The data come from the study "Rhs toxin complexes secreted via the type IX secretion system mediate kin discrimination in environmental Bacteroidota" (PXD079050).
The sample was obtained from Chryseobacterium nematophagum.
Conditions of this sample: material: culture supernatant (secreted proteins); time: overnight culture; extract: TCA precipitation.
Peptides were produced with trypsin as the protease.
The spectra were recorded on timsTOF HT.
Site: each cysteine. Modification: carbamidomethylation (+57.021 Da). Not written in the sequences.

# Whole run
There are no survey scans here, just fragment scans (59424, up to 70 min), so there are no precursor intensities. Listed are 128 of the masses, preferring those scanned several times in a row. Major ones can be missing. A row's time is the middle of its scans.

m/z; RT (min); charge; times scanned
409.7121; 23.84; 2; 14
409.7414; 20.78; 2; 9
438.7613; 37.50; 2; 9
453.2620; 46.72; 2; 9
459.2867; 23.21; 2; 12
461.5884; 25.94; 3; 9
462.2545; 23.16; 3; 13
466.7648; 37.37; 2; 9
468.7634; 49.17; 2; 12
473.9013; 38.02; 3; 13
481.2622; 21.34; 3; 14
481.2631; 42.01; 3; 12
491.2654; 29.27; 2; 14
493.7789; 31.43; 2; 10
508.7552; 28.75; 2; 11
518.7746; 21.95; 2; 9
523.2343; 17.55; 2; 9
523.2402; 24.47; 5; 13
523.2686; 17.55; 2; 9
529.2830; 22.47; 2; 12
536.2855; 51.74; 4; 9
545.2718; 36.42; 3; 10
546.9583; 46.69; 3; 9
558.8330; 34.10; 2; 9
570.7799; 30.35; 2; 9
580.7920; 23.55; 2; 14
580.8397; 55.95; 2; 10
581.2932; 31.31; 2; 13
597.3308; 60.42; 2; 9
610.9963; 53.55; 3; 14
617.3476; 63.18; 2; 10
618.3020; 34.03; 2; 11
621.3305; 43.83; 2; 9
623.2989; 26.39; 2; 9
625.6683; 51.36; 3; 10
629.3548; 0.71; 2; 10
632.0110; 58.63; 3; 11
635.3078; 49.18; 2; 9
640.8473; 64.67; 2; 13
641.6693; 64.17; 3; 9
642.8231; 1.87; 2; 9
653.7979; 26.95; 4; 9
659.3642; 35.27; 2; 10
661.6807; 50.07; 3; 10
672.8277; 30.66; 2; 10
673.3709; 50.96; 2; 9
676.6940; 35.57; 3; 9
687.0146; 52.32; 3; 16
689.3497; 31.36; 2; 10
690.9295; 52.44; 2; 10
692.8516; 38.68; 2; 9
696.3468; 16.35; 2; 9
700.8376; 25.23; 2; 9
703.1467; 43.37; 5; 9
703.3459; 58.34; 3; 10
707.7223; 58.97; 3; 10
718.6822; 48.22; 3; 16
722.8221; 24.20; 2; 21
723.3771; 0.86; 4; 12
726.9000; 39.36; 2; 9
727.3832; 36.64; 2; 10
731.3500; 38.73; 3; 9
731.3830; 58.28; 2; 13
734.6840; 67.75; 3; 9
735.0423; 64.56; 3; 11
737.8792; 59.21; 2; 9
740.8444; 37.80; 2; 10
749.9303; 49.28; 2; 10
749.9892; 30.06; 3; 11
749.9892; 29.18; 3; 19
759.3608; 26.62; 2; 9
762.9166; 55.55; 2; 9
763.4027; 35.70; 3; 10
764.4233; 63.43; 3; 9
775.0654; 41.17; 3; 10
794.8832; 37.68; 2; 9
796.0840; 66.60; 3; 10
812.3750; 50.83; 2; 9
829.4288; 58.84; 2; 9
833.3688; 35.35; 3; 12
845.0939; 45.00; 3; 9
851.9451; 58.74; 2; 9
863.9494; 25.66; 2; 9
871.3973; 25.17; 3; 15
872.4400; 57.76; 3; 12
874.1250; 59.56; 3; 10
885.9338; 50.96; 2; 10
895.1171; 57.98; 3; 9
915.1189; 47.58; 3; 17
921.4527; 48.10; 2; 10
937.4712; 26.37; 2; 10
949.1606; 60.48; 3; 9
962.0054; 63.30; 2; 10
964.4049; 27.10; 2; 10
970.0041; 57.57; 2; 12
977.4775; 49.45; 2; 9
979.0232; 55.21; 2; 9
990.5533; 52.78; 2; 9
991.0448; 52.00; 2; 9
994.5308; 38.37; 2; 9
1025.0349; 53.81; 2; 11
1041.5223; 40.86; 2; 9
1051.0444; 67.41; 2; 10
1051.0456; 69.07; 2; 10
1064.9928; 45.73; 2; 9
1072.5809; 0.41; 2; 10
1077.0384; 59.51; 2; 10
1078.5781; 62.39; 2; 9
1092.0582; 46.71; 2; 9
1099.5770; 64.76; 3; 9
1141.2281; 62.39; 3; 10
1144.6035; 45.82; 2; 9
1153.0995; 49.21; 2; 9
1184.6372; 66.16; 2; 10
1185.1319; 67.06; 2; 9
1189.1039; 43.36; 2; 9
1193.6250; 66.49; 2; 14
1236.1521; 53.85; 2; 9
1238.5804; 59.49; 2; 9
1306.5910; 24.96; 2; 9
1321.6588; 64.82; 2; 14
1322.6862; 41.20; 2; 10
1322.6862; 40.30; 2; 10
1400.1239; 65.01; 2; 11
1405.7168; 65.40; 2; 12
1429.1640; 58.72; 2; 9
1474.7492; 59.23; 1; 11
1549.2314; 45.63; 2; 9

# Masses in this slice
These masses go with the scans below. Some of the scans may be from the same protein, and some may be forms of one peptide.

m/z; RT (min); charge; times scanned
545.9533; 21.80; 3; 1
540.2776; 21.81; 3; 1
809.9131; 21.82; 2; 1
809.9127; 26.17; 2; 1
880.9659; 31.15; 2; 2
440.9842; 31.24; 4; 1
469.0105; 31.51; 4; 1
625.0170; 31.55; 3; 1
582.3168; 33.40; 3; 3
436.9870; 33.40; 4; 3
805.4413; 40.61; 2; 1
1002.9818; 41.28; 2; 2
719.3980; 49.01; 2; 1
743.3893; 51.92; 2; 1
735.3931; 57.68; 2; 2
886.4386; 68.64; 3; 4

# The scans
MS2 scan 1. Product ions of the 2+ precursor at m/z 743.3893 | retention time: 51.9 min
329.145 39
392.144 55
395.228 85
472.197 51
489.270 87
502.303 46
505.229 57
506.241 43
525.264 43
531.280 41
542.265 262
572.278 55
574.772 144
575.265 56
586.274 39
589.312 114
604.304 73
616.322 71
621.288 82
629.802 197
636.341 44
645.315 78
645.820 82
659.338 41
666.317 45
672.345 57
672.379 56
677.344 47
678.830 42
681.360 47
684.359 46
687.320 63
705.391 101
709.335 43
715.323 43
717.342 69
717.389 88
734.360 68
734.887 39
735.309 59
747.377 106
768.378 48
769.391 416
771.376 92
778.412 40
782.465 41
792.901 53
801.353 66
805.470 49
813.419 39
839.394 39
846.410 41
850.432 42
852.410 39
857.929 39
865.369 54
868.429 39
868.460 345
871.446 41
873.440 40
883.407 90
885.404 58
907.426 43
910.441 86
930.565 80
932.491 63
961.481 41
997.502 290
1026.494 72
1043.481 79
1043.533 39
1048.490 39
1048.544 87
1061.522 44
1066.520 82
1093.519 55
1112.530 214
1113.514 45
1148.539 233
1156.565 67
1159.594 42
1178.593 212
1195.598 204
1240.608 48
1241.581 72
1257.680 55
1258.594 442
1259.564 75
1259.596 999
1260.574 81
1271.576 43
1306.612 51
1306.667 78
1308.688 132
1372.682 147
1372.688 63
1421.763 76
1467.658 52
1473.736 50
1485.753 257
Plausible peptides:
1) ILFDEVNIM[Oxidation]FTK - 0.99
Peak assignments: int. FDE = 392.144; y3 = 395.228; b4 = 489.270; int. LFDE = 505.229; y4 = 542.265; y6-CH4SO = 705.391; y6 = 769.391; b7-H2O = 813.419; y7 = 868.460; y8 = 997.502; y9 = 1112.530; y10-CH4SO = 1195.598; y10-H2O = 1241.581; y10 = 1259.596; y11-CH4SO = 1308.688; y11 = 1372.682

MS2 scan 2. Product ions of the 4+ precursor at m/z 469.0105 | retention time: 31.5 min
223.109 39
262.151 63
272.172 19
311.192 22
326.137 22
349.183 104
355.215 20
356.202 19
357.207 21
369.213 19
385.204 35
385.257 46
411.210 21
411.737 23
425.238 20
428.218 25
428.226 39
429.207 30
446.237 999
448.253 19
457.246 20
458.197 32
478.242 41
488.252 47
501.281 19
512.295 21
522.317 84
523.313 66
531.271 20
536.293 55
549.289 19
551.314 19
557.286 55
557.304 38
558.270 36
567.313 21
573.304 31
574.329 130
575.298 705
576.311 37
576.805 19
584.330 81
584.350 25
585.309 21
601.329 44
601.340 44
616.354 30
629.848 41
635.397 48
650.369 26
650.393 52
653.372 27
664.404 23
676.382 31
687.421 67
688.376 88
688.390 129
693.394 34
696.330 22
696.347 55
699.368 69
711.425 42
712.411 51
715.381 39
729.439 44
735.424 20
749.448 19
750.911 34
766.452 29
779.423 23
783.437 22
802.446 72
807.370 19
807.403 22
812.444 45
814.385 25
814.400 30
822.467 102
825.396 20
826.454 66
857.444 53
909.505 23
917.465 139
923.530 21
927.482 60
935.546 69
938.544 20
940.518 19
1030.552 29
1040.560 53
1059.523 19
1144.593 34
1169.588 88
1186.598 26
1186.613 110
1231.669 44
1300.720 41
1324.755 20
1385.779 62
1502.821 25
Plausible peptides:
1) KMIDKLNIDDIKPSSR - 0.99
Peak assignments: y2 = 262.151; y3 = 349.183; b3-H2O = 355.215; b3-NH3 = 356.202; y4-H2O = 428.226; y4-NH3 = 429.207; y4 = 446.237; b4 = 488.252; b9++ = 536.293; y5-NH3 = 557.304; y5 = 574.329; b5 = 616.354; y6 = 687.421; y12++ = 693.394; b6-H2O = 711.425; b6-NH3 = 712.411; b6 = 729.439; y13++ = 750.911; y7 = 802.446; b7-NH3 = 826.454; y8 = 917.465; b8-H2O = 938.544; y9 = 1030.552; y10 = 1144.593; b10-NH3 = 1169.588; b10 = 1186.613; y12 = 1385.779

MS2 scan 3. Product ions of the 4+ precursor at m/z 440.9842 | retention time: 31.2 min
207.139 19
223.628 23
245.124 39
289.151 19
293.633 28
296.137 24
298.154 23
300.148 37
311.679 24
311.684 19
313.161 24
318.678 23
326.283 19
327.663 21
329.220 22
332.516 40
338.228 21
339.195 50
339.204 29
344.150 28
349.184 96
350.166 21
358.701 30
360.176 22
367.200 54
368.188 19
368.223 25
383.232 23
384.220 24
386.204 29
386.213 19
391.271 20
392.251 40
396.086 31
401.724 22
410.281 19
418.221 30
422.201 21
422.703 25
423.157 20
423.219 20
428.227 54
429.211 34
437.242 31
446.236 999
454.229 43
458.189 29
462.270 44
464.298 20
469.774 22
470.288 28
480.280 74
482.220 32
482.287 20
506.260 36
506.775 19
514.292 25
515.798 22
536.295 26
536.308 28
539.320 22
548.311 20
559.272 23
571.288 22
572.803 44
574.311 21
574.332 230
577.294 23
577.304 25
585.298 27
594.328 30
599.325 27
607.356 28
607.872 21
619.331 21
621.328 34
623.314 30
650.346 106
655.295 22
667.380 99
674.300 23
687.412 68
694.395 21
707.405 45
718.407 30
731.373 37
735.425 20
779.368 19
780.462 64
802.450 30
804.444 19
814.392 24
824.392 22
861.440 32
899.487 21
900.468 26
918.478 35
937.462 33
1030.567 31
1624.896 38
Compared with scan 2, this peptide measures about 112.11 Da lighter. Shared peaks include that scan's y3, y4, y5, y6, y7 and y9.
Plausible peptides:
1) M[Oxidation]IDKLNIDDIKPSSR - 0.99
Peak assignments: y2-NH3 = 245.124; y3 = 349.184; y7++ = 401.724; y4-H2O = 428.227; y4-NH3 = 429.211; y4 = 446.236; int. NIDD = 458.189; y9-H2O++ = 506.775; y10++ = 572.803; y5 = 574.332; b10-H2O++ = 585.298; b5-H2O = 599.325; b6-CH4SO = 667.380; y6 = 687.412; b6 = 731.373; b7-CH4SO = 780.462; y7 = 802.450; y9 = 1030.567

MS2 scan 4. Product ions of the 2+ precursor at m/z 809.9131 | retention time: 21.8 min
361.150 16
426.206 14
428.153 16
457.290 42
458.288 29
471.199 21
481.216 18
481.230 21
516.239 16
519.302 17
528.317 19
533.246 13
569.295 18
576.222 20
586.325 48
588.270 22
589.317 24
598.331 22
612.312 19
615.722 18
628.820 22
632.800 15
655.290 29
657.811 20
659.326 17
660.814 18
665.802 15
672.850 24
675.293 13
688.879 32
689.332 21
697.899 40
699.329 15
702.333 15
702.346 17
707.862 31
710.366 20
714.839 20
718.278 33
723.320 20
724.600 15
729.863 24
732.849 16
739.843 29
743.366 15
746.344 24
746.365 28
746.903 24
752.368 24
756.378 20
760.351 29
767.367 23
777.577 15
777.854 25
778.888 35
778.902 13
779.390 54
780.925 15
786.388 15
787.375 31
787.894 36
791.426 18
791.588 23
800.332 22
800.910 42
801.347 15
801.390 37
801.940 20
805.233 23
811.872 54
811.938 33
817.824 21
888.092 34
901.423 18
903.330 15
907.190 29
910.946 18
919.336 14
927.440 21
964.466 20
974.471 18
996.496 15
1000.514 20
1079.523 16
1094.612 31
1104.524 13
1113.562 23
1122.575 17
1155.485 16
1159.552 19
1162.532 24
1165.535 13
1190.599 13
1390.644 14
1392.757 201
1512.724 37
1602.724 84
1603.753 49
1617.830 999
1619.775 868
Plausible peptides:
1) [Gln->pyro-Glu]-QDPTTGHVTLEPGKR - 0.60
Peak assignments: y4 = 457.290; y5-NH3 = 569.295; y5 = 586.325; y11-NH3++ = 589.317; precursor-H2O++ = 800.910; b8-H2O = 801.347; precursor-NH3++ = 801.390; b11 = 1162.532; y13 = 1392.757

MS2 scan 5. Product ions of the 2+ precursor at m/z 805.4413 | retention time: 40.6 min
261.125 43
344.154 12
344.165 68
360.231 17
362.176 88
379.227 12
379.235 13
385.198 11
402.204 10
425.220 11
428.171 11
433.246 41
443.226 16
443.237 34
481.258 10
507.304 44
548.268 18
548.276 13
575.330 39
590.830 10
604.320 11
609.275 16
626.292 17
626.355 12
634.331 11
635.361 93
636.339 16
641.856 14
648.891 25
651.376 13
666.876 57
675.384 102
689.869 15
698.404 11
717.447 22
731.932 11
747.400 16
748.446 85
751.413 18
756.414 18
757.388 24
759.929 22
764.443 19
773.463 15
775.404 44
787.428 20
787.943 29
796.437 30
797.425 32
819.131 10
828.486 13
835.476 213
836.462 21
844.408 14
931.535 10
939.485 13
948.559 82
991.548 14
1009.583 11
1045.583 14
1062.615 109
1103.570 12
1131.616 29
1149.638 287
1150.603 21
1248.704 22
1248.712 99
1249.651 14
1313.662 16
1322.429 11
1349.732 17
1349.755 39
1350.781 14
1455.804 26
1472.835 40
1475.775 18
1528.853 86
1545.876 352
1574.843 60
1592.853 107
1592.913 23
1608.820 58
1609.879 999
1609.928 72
Plausible peptides:
1) M[Oxidation]LTVSNLSLQFGKR - 0.99
Peak assignments: b2 = 261.125; b3-H2O = 344.165; y3 = 360.231; b3 = 362.176; b4-H2O = 443.237; y4 = 507.304; b5 = 548.276; y10++ = 575.330; y5 = 635.361; y12-NH3++ = 666.876; y12++ = 675.384; y13++ = 731.932; y6 = 748.446; b7-H2O = 757.388; b7 = 775.404; precursor-H2O++ = 796.437; y7 = 835.476; b8-H2O = 844.408; y8-NH3 = 931.535; y8 = 948.559; y9-NH3 = 1045.583; y9 = 1062.615; b10 = 1103.570; y10-H2O = 1131.616; y10 = 1149.638; y11 = 1248.704; y12 = 1349.755; precursor = 1609.879

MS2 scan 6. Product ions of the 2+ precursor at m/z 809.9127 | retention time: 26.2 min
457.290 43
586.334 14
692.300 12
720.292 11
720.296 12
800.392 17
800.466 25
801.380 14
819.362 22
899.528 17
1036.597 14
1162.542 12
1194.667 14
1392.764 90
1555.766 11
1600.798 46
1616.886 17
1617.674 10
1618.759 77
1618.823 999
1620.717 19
Plausible peptides:
1) [Gln->pyro-Glu]-QDPTTGHVTLEPGKR - 0.99
Peak assignments: y4 = 457.290; y5 = 586.334; a7 = 692.300; b7 = 720.296; y7 = 800.466; b8 = 819.362; y8 = 899.528; y9 = 1036.597; b11 = 1162.542; y11 = 1194.667; y13 = 1392.764; precursor = 1618.823

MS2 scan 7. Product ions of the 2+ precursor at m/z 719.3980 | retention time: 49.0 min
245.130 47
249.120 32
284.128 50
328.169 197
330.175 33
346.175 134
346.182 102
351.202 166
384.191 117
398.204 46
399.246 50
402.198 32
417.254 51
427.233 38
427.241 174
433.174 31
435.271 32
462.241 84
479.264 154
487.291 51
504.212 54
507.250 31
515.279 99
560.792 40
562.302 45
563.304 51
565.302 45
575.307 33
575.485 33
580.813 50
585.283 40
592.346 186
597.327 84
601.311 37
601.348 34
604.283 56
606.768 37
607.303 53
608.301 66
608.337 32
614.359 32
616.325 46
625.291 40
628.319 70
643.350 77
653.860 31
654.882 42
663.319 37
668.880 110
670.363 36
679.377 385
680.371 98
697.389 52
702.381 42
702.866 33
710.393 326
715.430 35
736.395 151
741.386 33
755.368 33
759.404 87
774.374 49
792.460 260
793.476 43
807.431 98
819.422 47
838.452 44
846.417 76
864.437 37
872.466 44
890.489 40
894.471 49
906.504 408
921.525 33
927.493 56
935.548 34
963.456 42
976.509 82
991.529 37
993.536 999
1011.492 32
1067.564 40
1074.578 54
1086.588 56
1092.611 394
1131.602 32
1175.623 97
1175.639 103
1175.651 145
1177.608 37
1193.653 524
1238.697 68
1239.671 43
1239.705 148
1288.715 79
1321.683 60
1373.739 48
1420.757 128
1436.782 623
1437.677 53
Plausible peptides:
1) MLTVSNLSLQFGK - 0.99
Peak assignments: b2 = 245.130; b3-H2O = 328.169; b3 = 346.182; y3 = 351.202; int. TVSN = 402.198; b4-H2O = 427.241; y4-NH3 = 462.241; y4 = 479.264; y5 = 592.346; y11++ = 597.327; b6-H2O = 628.319; y6 = 679.377; precursor-H2O++ = 710.393; b7-H2O = 741.386; b7 = 759.404; y7 = 792.460; y8 = 906.504; y9-NH3 = 976.509; y9 = 993.536; y10-H2O = 1074.578; y10 = 1092.611; y11-H2O = 1175.639; y11 = 1193.653; y12-H2O = 1288.715

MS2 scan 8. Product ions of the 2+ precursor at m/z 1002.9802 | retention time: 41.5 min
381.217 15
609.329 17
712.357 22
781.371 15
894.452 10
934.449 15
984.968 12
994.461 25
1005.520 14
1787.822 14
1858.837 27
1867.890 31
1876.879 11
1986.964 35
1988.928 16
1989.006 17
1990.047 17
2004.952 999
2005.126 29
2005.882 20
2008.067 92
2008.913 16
Plausible peptides:
1) HFLDTVCTHIGDLDYAK - 0.90
Peak assignments: y3 = 381.217; y5 = 609.329; y7 = 781.371; y8 = 894.452; y16++ = 934.449; precursor-NH3++ = 994.461; b15 = 1787.822; b16 = 1858.837; y16 = 1867.890; precursor = 2004.952

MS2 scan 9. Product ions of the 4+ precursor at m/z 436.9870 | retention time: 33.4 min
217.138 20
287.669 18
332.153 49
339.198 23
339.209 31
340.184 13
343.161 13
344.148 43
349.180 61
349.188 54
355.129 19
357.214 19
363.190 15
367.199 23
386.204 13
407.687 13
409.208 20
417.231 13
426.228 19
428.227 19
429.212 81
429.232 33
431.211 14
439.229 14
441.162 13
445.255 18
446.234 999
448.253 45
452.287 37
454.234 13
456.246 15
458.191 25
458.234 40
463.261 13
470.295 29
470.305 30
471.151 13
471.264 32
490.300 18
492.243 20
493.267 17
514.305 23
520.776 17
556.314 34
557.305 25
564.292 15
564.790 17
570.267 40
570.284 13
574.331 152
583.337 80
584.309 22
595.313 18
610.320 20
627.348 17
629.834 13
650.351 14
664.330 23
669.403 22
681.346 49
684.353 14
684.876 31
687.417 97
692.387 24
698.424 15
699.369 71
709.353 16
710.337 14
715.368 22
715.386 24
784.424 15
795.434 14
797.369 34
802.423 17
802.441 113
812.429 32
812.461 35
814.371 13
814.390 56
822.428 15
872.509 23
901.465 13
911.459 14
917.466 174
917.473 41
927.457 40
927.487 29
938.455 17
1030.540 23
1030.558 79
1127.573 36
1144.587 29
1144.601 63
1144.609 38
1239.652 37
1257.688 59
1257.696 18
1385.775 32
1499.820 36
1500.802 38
Against scan 3, the neutral mass is about 15.99 Da lighter. Recurring here: that scan's y3, y4, y5, y6, y7 and y9. Moved by the same mass: that scan's b6 to 715.386.
Plausible peptides:
1) MIDKLNIDDIKPSSR - 0.99
Peak assignments: a2 = 217.138; y5++ = 287.669; y3-NH3 = 332.153; int. NID = 343.161; int. IDD = 344.148; y3 = 349.180; b6-H2O++ = 349.188; int. IDK = 357.214; y4-H2O = 428.227; y4-NH3 = 429.212; y4 = 446.234; int. LNID = 456.246; int. NIDD = 458.191; int. IDKL = 470.295; y5-H2O = 556.314; y5-NH3 = 557.305; y10-NH3++ = 564.292; y10-NH3++ isotope = 564.790; y5 = 574.331; b5-H2O = 583.337; b5-NH3 = 584.309; b11++ = 650.351; y6-H2O = 669.403; y12-NH3++ = 684.876; y6 = 687.417; b6 = 715.386; y7-H2O = 784.424; y7 = 802.441; y8 = 917.466; y9 = 1030.558; y10-NH3 = 1127.573; y10 = 1144.601; y11-H2O = 1239.652; y11 = 1257.688; y12 = 1385.775; y13 = 1500.802

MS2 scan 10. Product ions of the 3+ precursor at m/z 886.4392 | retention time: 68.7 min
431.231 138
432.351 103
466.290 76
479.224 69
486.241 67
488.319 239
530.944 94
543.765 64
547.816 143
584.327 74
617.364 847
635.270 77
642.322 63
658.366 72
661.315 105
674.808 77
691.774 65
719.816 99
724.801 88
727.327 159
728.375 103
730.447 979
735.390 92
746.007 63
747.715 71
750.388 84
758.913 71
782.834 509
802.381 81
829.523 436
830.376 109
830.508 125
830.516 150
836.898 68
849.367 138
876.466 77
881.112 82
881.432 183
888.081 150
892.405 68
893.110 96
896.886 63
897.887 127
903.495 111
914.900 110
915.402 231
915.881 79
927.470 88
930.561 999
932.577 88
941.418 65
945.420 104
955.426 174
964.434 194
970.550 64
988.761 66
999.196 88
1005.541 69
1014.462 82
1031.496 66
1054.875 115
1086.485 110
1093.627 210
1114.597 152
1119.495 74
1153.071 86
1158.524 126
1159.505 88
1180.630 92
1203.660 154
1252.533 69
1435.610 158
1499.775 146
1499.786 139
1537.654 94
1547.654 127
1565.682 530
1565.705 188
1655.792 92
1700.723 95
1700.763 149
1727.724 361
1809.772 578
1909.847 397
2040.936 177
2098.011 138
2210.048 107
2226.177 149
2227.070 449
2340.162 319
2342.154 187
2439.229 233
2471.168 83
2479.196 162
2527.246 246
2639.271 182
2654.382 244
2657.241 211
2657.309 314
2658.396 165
Plausible peptides:
1) MSVLEQDHFAYDQYTVLETVLR - 0.99
Peak assignments: b4 = 431.231; y4 = 488.319; y5 = 617.364; y6 = 730.447; y12++ = 750.388; b13++ = 782.834; y7 = 829.523; b15++ = 914.900; b15++ isotope = 915.402; y8 = 930.561; b16-H2O++ = 955.426; b16++ = 964.434; y9 = 1093.627; b10 = 1158.524; y10-H2O = 1203.660; y12 = 1499.775; b13-NH3 = 1547.654; b14 = 1727.724; b16-H2O = 1909.847; b17 = 2040.936; y17 = 2098.011; y18-NH3 = 2210.048; y18 = 2227.070; y19 = 2340.162; y20 = 2439.229; precursor = 2657.309

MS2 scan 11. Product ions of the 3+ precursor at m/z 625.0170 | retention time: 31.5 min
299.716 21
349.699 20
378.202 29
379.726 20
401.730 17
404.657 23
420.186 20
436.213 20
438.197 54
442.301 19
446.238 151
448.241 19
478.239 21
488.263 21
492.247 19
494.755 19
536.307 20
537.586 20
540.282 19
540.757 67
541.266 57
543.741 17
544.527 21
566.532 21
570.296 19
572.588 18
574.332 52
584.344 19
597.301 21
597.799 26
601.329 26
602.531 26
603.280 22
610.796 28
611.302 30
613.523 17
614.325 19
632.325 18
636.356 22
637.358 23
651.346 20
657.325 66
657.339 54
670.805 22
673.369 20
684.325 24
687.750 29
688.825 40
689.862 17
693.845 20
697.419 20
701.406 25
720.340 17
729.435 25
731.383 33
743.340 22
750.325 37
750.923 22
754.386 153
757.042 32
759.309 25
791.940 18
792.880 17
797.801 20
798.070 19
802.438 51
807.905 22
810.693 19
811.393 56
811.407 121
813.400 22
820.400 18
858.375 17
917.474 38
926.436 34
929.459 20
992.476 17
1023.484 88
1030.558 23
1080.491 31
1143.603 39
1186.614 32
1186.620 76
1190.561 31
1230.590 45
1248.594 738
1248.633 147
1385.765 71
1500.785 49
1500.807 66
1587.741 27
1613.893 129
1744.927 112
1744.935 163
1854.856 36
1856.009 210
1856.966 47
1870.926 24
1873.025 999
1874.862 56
Same neutral mass as scan 2, in a different charge state and at about the same time. Shared peaks include scan 2's b6, b10, y4, y5, y7, y8, y9 and y12.
Plausible peptides:
1) KMIDKLNIDDIKPSSR - 0.90
Peak assignments: y7++ = 401.730; y4 = 446.238; b4 = 488.263; b9++ = 536.307; y5 = 574.332; b6 = 729.435; y7 = 802.438; y8 = 917.474; y9 = 1030.558; b10 = 1186.614; y12 = 1385.765; y13 = 1500.807; y14 = 1613.893; y15 = 1744.927; precursor = 1873.025

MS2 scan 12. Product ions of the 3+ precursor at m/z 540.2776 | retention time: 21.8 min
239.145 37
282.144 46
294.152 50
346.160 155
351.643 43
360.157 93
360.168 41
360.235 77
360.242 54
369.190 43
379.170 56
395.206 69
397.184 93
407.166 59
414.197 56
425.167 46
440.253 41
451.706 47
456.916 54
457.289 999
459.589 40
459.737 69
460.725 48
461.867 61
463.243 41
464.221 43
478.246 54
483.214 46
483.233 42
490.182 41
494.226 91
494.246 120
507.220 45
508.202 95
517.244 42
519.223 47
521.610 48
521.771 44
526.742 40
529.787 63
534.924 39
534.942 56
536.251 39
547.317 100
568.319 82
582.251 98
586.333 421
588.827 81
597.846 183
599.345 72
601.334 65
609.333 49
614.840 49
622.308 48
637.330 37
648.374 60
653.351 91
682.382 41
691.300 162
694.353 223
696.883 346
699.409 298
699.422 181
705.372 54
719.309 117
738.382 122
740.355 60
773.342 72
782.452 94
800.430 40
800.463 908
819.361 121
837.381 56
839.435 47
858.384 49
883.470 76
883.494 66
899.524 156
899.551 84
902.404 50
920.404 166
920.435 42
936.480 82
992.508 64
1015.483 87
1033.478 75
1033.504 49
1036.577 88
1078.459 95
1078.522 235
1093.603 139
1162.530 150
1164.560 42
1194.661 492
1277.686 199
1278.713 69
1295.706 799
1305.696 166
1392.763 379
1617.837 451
Same neutral mass as scan 6, at another charge, but 4 min earlier. The peaks in common include scan 6's b11, y4, y5, y7, y8, y9, y11 and y13.
Plausible peptides:
1) [Gln->pyro-Glu]-QDPTTGHVTLEPGKR - 0.99
Peak assignments: b7-H2O++ = 351.643; y3 = 360.235; int. TGHV = 395.206; int. TTGH = 397.184; b4 = 425.167; y4-NH3 = 440.253; b9-H2O++ = 451.706; y4 = 457.289; b5-H2O = 508.202; b10++ = 517.244; y10++ = 547.317; y5-H2O = 568.319; y5 = 586.333; y11-H2O++ = 588.827; y6-NH3 = 682.382; y13++ = 696.883; y6 = 699.409; y7-H2O = 782.452; y7 = 800.463; b8 = 819.361; y8 = 899.524; b9-H2O = 902.404; b9 = 920.404; b10-H2O = 1015.483; b10 = 1033.504; y9 = 1036.577; y10 = 1093.603; b11 = 1162.530; y11 = 1194.661; y12-H2O = 1277.686; y12 = 1295.706; y13 = 1392.763

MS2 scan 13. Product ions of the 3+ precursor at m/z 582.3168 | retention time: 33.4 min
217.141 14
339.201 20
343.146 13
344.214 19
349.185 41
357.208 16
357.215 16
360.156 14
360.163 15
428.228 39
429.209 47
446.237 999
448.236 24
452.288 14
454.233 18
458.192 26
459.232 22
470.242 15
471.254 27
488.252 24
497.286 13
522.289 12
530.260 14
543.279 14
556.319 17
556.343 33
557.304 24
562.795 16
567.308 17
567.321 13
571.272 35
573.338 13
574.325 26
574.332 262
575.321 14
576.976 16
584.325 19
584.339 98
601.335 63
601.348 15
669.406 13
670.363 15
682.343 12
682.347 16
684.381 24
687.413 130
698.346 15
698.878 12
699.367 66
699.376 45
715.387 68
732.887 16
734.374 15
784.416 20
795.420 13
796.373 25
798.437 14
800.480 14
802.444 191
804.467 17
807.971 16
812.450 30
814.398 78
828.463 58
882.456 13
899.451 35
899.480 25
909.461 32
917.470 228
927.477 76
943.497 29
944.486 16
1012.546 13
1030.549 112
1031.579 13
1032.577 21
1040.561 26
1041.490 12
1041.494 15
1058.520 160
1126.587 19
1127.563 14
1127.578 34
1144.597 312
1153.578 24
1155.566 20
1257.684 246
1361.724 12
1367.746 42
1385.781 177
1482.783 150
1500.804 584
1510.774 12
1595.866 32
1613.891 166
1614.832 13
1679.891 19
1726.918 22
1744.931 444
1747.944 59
Same neutral mass as scan 9, in a different charge state and at about the same time. The peaks in common include that scan's y6, y7, y8, y9, y10, y11, y12 and y13.
Plausible peptides:
1) MIDKLNIDDIKPSSR - 0.99
Peak assignments: a2 = 217.141; y6++ = 344.214; y3 = 349.185; int. IDK = 357.215; b3 = 360.156; y4-H2O = 428.228; y4-NH3 = 429.209; y4 = 446.237; int. NIDD = 458.192; y8++ = 459.232; b4-H2O = 470.242; int. DKLN = 471.254; b4 = 488.252; y5-H2O = 556.319; y5-NH3 = 557.304; y5 = 574.332; b5 = 601.335; y6-H2O = 669.406; y12-H2O++ = 684.381; y6 = 687.413; b6-NH3 = 698.346; b12++ = 698.878; b6 = 715.387; y7-H2O = 784.416; y14-H2O++ = 798.437; y7 = 802.444; b7 = 828.463; y8-H2O = 899.451; y8 = 917.470; b8 = 943.497; y9-H2O = 1012.546; y9 = 1030.549; b9-NH3 = 1041.494; b9 = 1058.520; y10-H2O = 1126.587; y10-NH3 = 1127.563; y10 = 1144.597; b10-H2O = 1153.578; y11 = 1257.684; y12-H2O = 1367.746; y12 = 1385.781; y13-H2O = 1482.783; y13 = 1500.804; y14-H2O = 1595.866; y14 = 1613.891; precursor = 1744.931

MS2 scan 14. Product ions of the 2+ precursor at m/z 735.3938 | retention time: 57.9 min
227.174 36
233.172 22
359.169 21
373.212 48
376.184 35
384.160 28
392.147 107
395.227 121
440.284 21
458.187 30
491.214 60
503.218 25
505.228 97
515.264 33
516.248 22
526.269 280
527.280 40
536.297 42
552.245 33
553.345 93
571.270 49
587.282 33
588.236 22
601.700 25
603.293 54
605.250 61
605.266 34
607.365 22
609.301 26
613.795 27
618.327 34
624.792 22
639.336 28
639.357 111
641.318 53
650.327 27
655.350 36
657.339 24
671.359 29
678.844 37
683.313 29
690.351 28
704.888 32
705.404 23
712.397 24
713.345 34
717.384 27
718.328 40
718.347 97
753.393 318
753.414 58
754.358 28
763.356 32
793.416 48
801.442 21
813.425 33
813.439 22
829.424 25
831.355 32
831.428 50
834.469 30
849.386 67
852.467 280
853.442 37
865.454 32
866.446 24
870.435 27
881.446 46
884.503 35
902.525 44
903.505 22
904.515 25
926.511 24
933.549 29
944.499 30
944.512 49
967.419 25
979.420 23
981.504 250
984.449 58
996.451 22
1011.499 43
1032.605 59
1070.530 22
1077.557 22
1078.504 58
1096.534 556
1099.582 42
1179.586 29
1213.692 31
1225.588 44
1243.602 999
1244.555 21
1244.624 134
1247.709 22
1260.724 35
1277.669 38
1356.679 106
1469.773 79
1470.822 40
Compared with scan 1, this peptide measures about 15.99 Da lighter. Shared peaks include scan 1's y3. Shifted by that mass: that scan's y4 to 526.269, y6 to 753.393, y7 to 852.467, y8 to 981.504, y9 to 1096.534.
Plausible peptides:
1) ILFDEVNIMFTK - 0.99
Peak assignments: b2 = 227.174; int. LFD = 376.184; int. FDE = 392.147; y3 = 395.227; int. DEVN = 458.187; int. FDEV = 491.214; int. LFDE = 505.228; y4 = 526.269; y10-NH3++ = 613.795; y5 = 639.357; y11++ = 678.844; b6 = 717.384; y6 = 753.393; b7-H2O = 813.425; b7 = 831.428; y7-H2O = 834.469; y7 = 852.467; b8-H2O = 926.511; b8 = 944.512; y8 = 981.504; y9-H2O = 1078.504; y9 = 1096.534; y10-H2O = 1225.588; y10 = 1243.602; y11 = 1356.679; precursor = 1469.773

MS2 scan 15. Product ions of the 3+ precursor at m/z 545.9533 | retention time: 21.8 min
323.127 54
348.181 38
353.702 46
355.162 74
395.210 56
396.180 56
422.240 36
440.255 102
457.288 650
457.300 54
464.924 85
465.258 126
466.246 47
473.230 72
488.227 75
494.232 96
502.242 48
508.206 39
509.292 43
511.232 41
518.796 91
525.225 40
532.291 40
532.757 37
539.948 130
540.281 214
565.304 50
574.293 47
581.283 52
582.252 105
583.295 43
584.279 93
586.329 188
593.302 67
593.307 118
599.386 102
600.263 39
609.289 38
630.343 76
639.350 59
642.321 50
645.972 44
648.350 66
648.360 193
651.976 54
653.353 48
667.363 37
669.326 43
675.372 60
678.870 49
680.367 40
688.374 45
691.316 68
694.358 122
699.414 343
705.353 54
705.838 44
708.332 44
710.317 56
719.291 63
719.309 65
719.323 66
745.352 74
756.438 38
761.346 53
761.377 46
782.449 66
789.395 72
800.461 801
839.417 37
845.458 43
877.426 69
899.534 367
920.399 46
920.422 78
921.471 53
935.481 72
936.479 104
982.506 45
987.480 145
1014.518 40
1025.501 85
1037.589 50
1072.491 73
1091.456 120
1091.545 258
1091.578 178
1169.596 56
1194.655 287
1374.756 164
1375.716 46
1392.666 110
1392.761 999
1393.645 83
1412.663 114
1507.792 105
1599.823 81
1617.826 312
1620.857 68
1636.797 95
Relative to scan 12, the neutral mass is about 17.03 Da heavier. The peaks in common include that scan's y4, y5, y6, y7, y8, y11 and y13.
Plausible peptides:
1) QDPTTGHVTLEPGKR - 0.99
Peak assignments: y4-NH3 = 440.255; y4 = 457.288; y13+++ = 464.924; y13+++ isotope = 465.258; int. PTTGH = 494.232; y9++ = 518.796; b5-H2O = 525.225; precursor-H2O+++ = 539.948; precursor-NH3+++ = 540.281; b11-H2O++ = 581.283; b6-H2O = 582.252; y5 = 586.329; int. PTTGHV = 593.302; b6 = 600.263; y12-H2O++ = 639.350; y12++ = 648.360; y13-NH3++ = 688.374; y6 = 699.414; b7-H2O = 719.309; y7-H2O = 782.449; y7 = 800.461; y8 = 899.534; b9-NH3 = 920.422; y11 = 1194.655; y13-H2O = 1374.756; y13-NH3 = 1375.716; y13 = 1392.761; y14 = 1507.792

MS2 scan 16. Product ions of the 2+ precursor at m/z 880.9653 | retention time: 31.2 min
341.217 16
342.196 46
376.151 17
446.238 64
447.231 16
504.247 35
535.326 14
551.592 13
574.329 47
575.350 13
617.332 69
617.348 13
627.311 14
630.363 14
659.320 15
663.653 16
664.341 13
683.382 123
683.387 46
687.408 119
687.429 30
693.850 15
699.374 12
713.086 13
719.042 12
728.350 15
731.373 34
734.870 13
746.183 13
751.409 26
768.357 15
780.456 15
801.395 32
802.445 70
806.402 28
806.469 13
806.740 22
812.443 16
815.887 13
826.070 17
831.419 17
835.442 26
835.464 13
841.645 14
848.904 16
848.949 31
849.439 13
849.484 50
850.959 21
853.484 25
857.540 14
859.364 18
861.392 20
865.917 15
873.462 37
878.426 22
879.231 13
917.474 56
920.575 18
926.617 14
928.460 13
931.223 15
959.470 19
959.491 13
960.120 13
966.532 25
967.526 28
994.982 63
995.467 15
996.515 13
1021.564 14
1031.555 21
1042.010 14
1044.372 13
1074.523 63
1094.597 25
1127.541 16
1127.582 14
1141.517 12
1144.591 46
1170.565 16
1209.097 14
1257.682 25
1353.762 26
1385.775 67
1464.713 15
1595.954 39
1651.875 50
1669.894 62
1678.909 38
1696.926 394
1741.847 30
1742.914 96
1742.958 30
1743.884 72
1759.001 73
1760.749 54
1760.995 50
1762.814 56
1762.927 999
Same neutral mass as scan 3, in a different charge state and at about the same time. Recurring here: that scan's b6, y4, y5, y6 and y7.
Plausible peptides:
1) M[Oxidation]IDKLNIDDIKPSSR - 0.99
Peak assignments: b3 = 376.151; y4 = 446.238; b4 = 504.247; y5 = 574.329; b5 = 617.332; y6 = 687.408; b6 = 731.373; b7-CH4SO = 780.456; y7 = 802.445; y8 = 917.474; b8 = 959.491; b9 = 1074.523; y10-NH3 = 1127.582; y10 = 1144.591; b10-NH3 = 1170.565; y11 = 1257.682; y12 = 1385.775

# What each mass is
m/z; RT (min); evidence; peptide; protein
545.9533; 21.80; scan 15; QDPTTGHVTLEPGKR; Probable ATP-binding protein YbiT (A0A3M7LGC0)
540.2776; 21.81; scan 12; [Gln->pyro-Glu]-QDPTTGHVTLEPGKR; Probable ATP-binding protein YbiT (A0A3M7LGC0)
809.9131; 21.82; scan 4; [Gln->pyro-Glu]-QDPTTGHVTLEPGKR (uncertain); Probable ATP-binding protein YbiT (A0A3M7LGC0), if the peptide is right
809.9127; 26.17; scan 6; [Gln->pyro-Glu]-QDPTTGHVTLEPGKR; Probable ATP-binding protein YbiT (A0A3M7LGC0)
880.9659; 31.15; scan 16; M[Oxidation]IDKLNIDDIKPSSR; Probable ATP-binding protein YbiT (A0A3M7LGC0)
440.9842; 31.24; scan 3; M[Oxidation]IDKLNIDDIKPSSR; Probable ATP-binding protein YbiT (A0A3M7LGC0)
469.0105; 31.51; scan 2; KMIDKLNIDDIKPSSR; Probable ATP-binding protein YbiT (A0A3M7LGC0)
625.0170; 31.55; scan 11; KMIDKLNIDDIKPSSR; Probable ATP-binding protein YbiT (A0A3M7LGC0)
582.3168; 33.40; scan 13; MIDKLNIDDIKPSSR; Probable ATP-binding protein YbiT (A0A3M7LGC0)
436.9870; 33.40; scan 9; MIDKLNIDDIKPSSR; Probable ATP-binding protein YbiT (A0A3M7LGC0)
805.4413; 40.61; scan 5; M[Oxidation]LTVSNLSLQFGKR; Probable ATP-binding protein YbiT (A0A3M7LGC0)
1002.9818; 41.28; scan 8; HFLDTVCTHIGDLDYAK; Probable ATP-binding protein YbiT (A0A3M7LGC0)
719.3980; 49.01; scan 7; MLTVSNLSLQFGK; Probable ATP-binding protein YbiT (A0A3M7LGC0)
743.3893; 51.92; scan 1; ILFDEVNIM[Oxidation]FTK; Probable ATP-binding protein YbiT (A0A3M7LGC0)
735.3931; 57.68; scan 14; ILFDEVNIMFTK; Probable ATP-binding protein YbiT (A0A3M7LGC0)
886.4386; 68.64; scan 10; MSVLEQDHFAYDQYTVLETVLR; Probable ATP-binding protein YbiT (A0A3M7LGC0)

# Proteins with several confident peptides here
- Scans 1, 2, 3, 5, 6, 7, 8, 9, 10, 11, 12, 13, 14, 15 and 16: 8 peptides of Probable ATP-binding protein YbiT (D1631_01175, A0A3M7LGC0). These scans cover residues 1-26, 51-87, 213-229 and 287-302 of its 540 residues. Scan 4 may belong here too.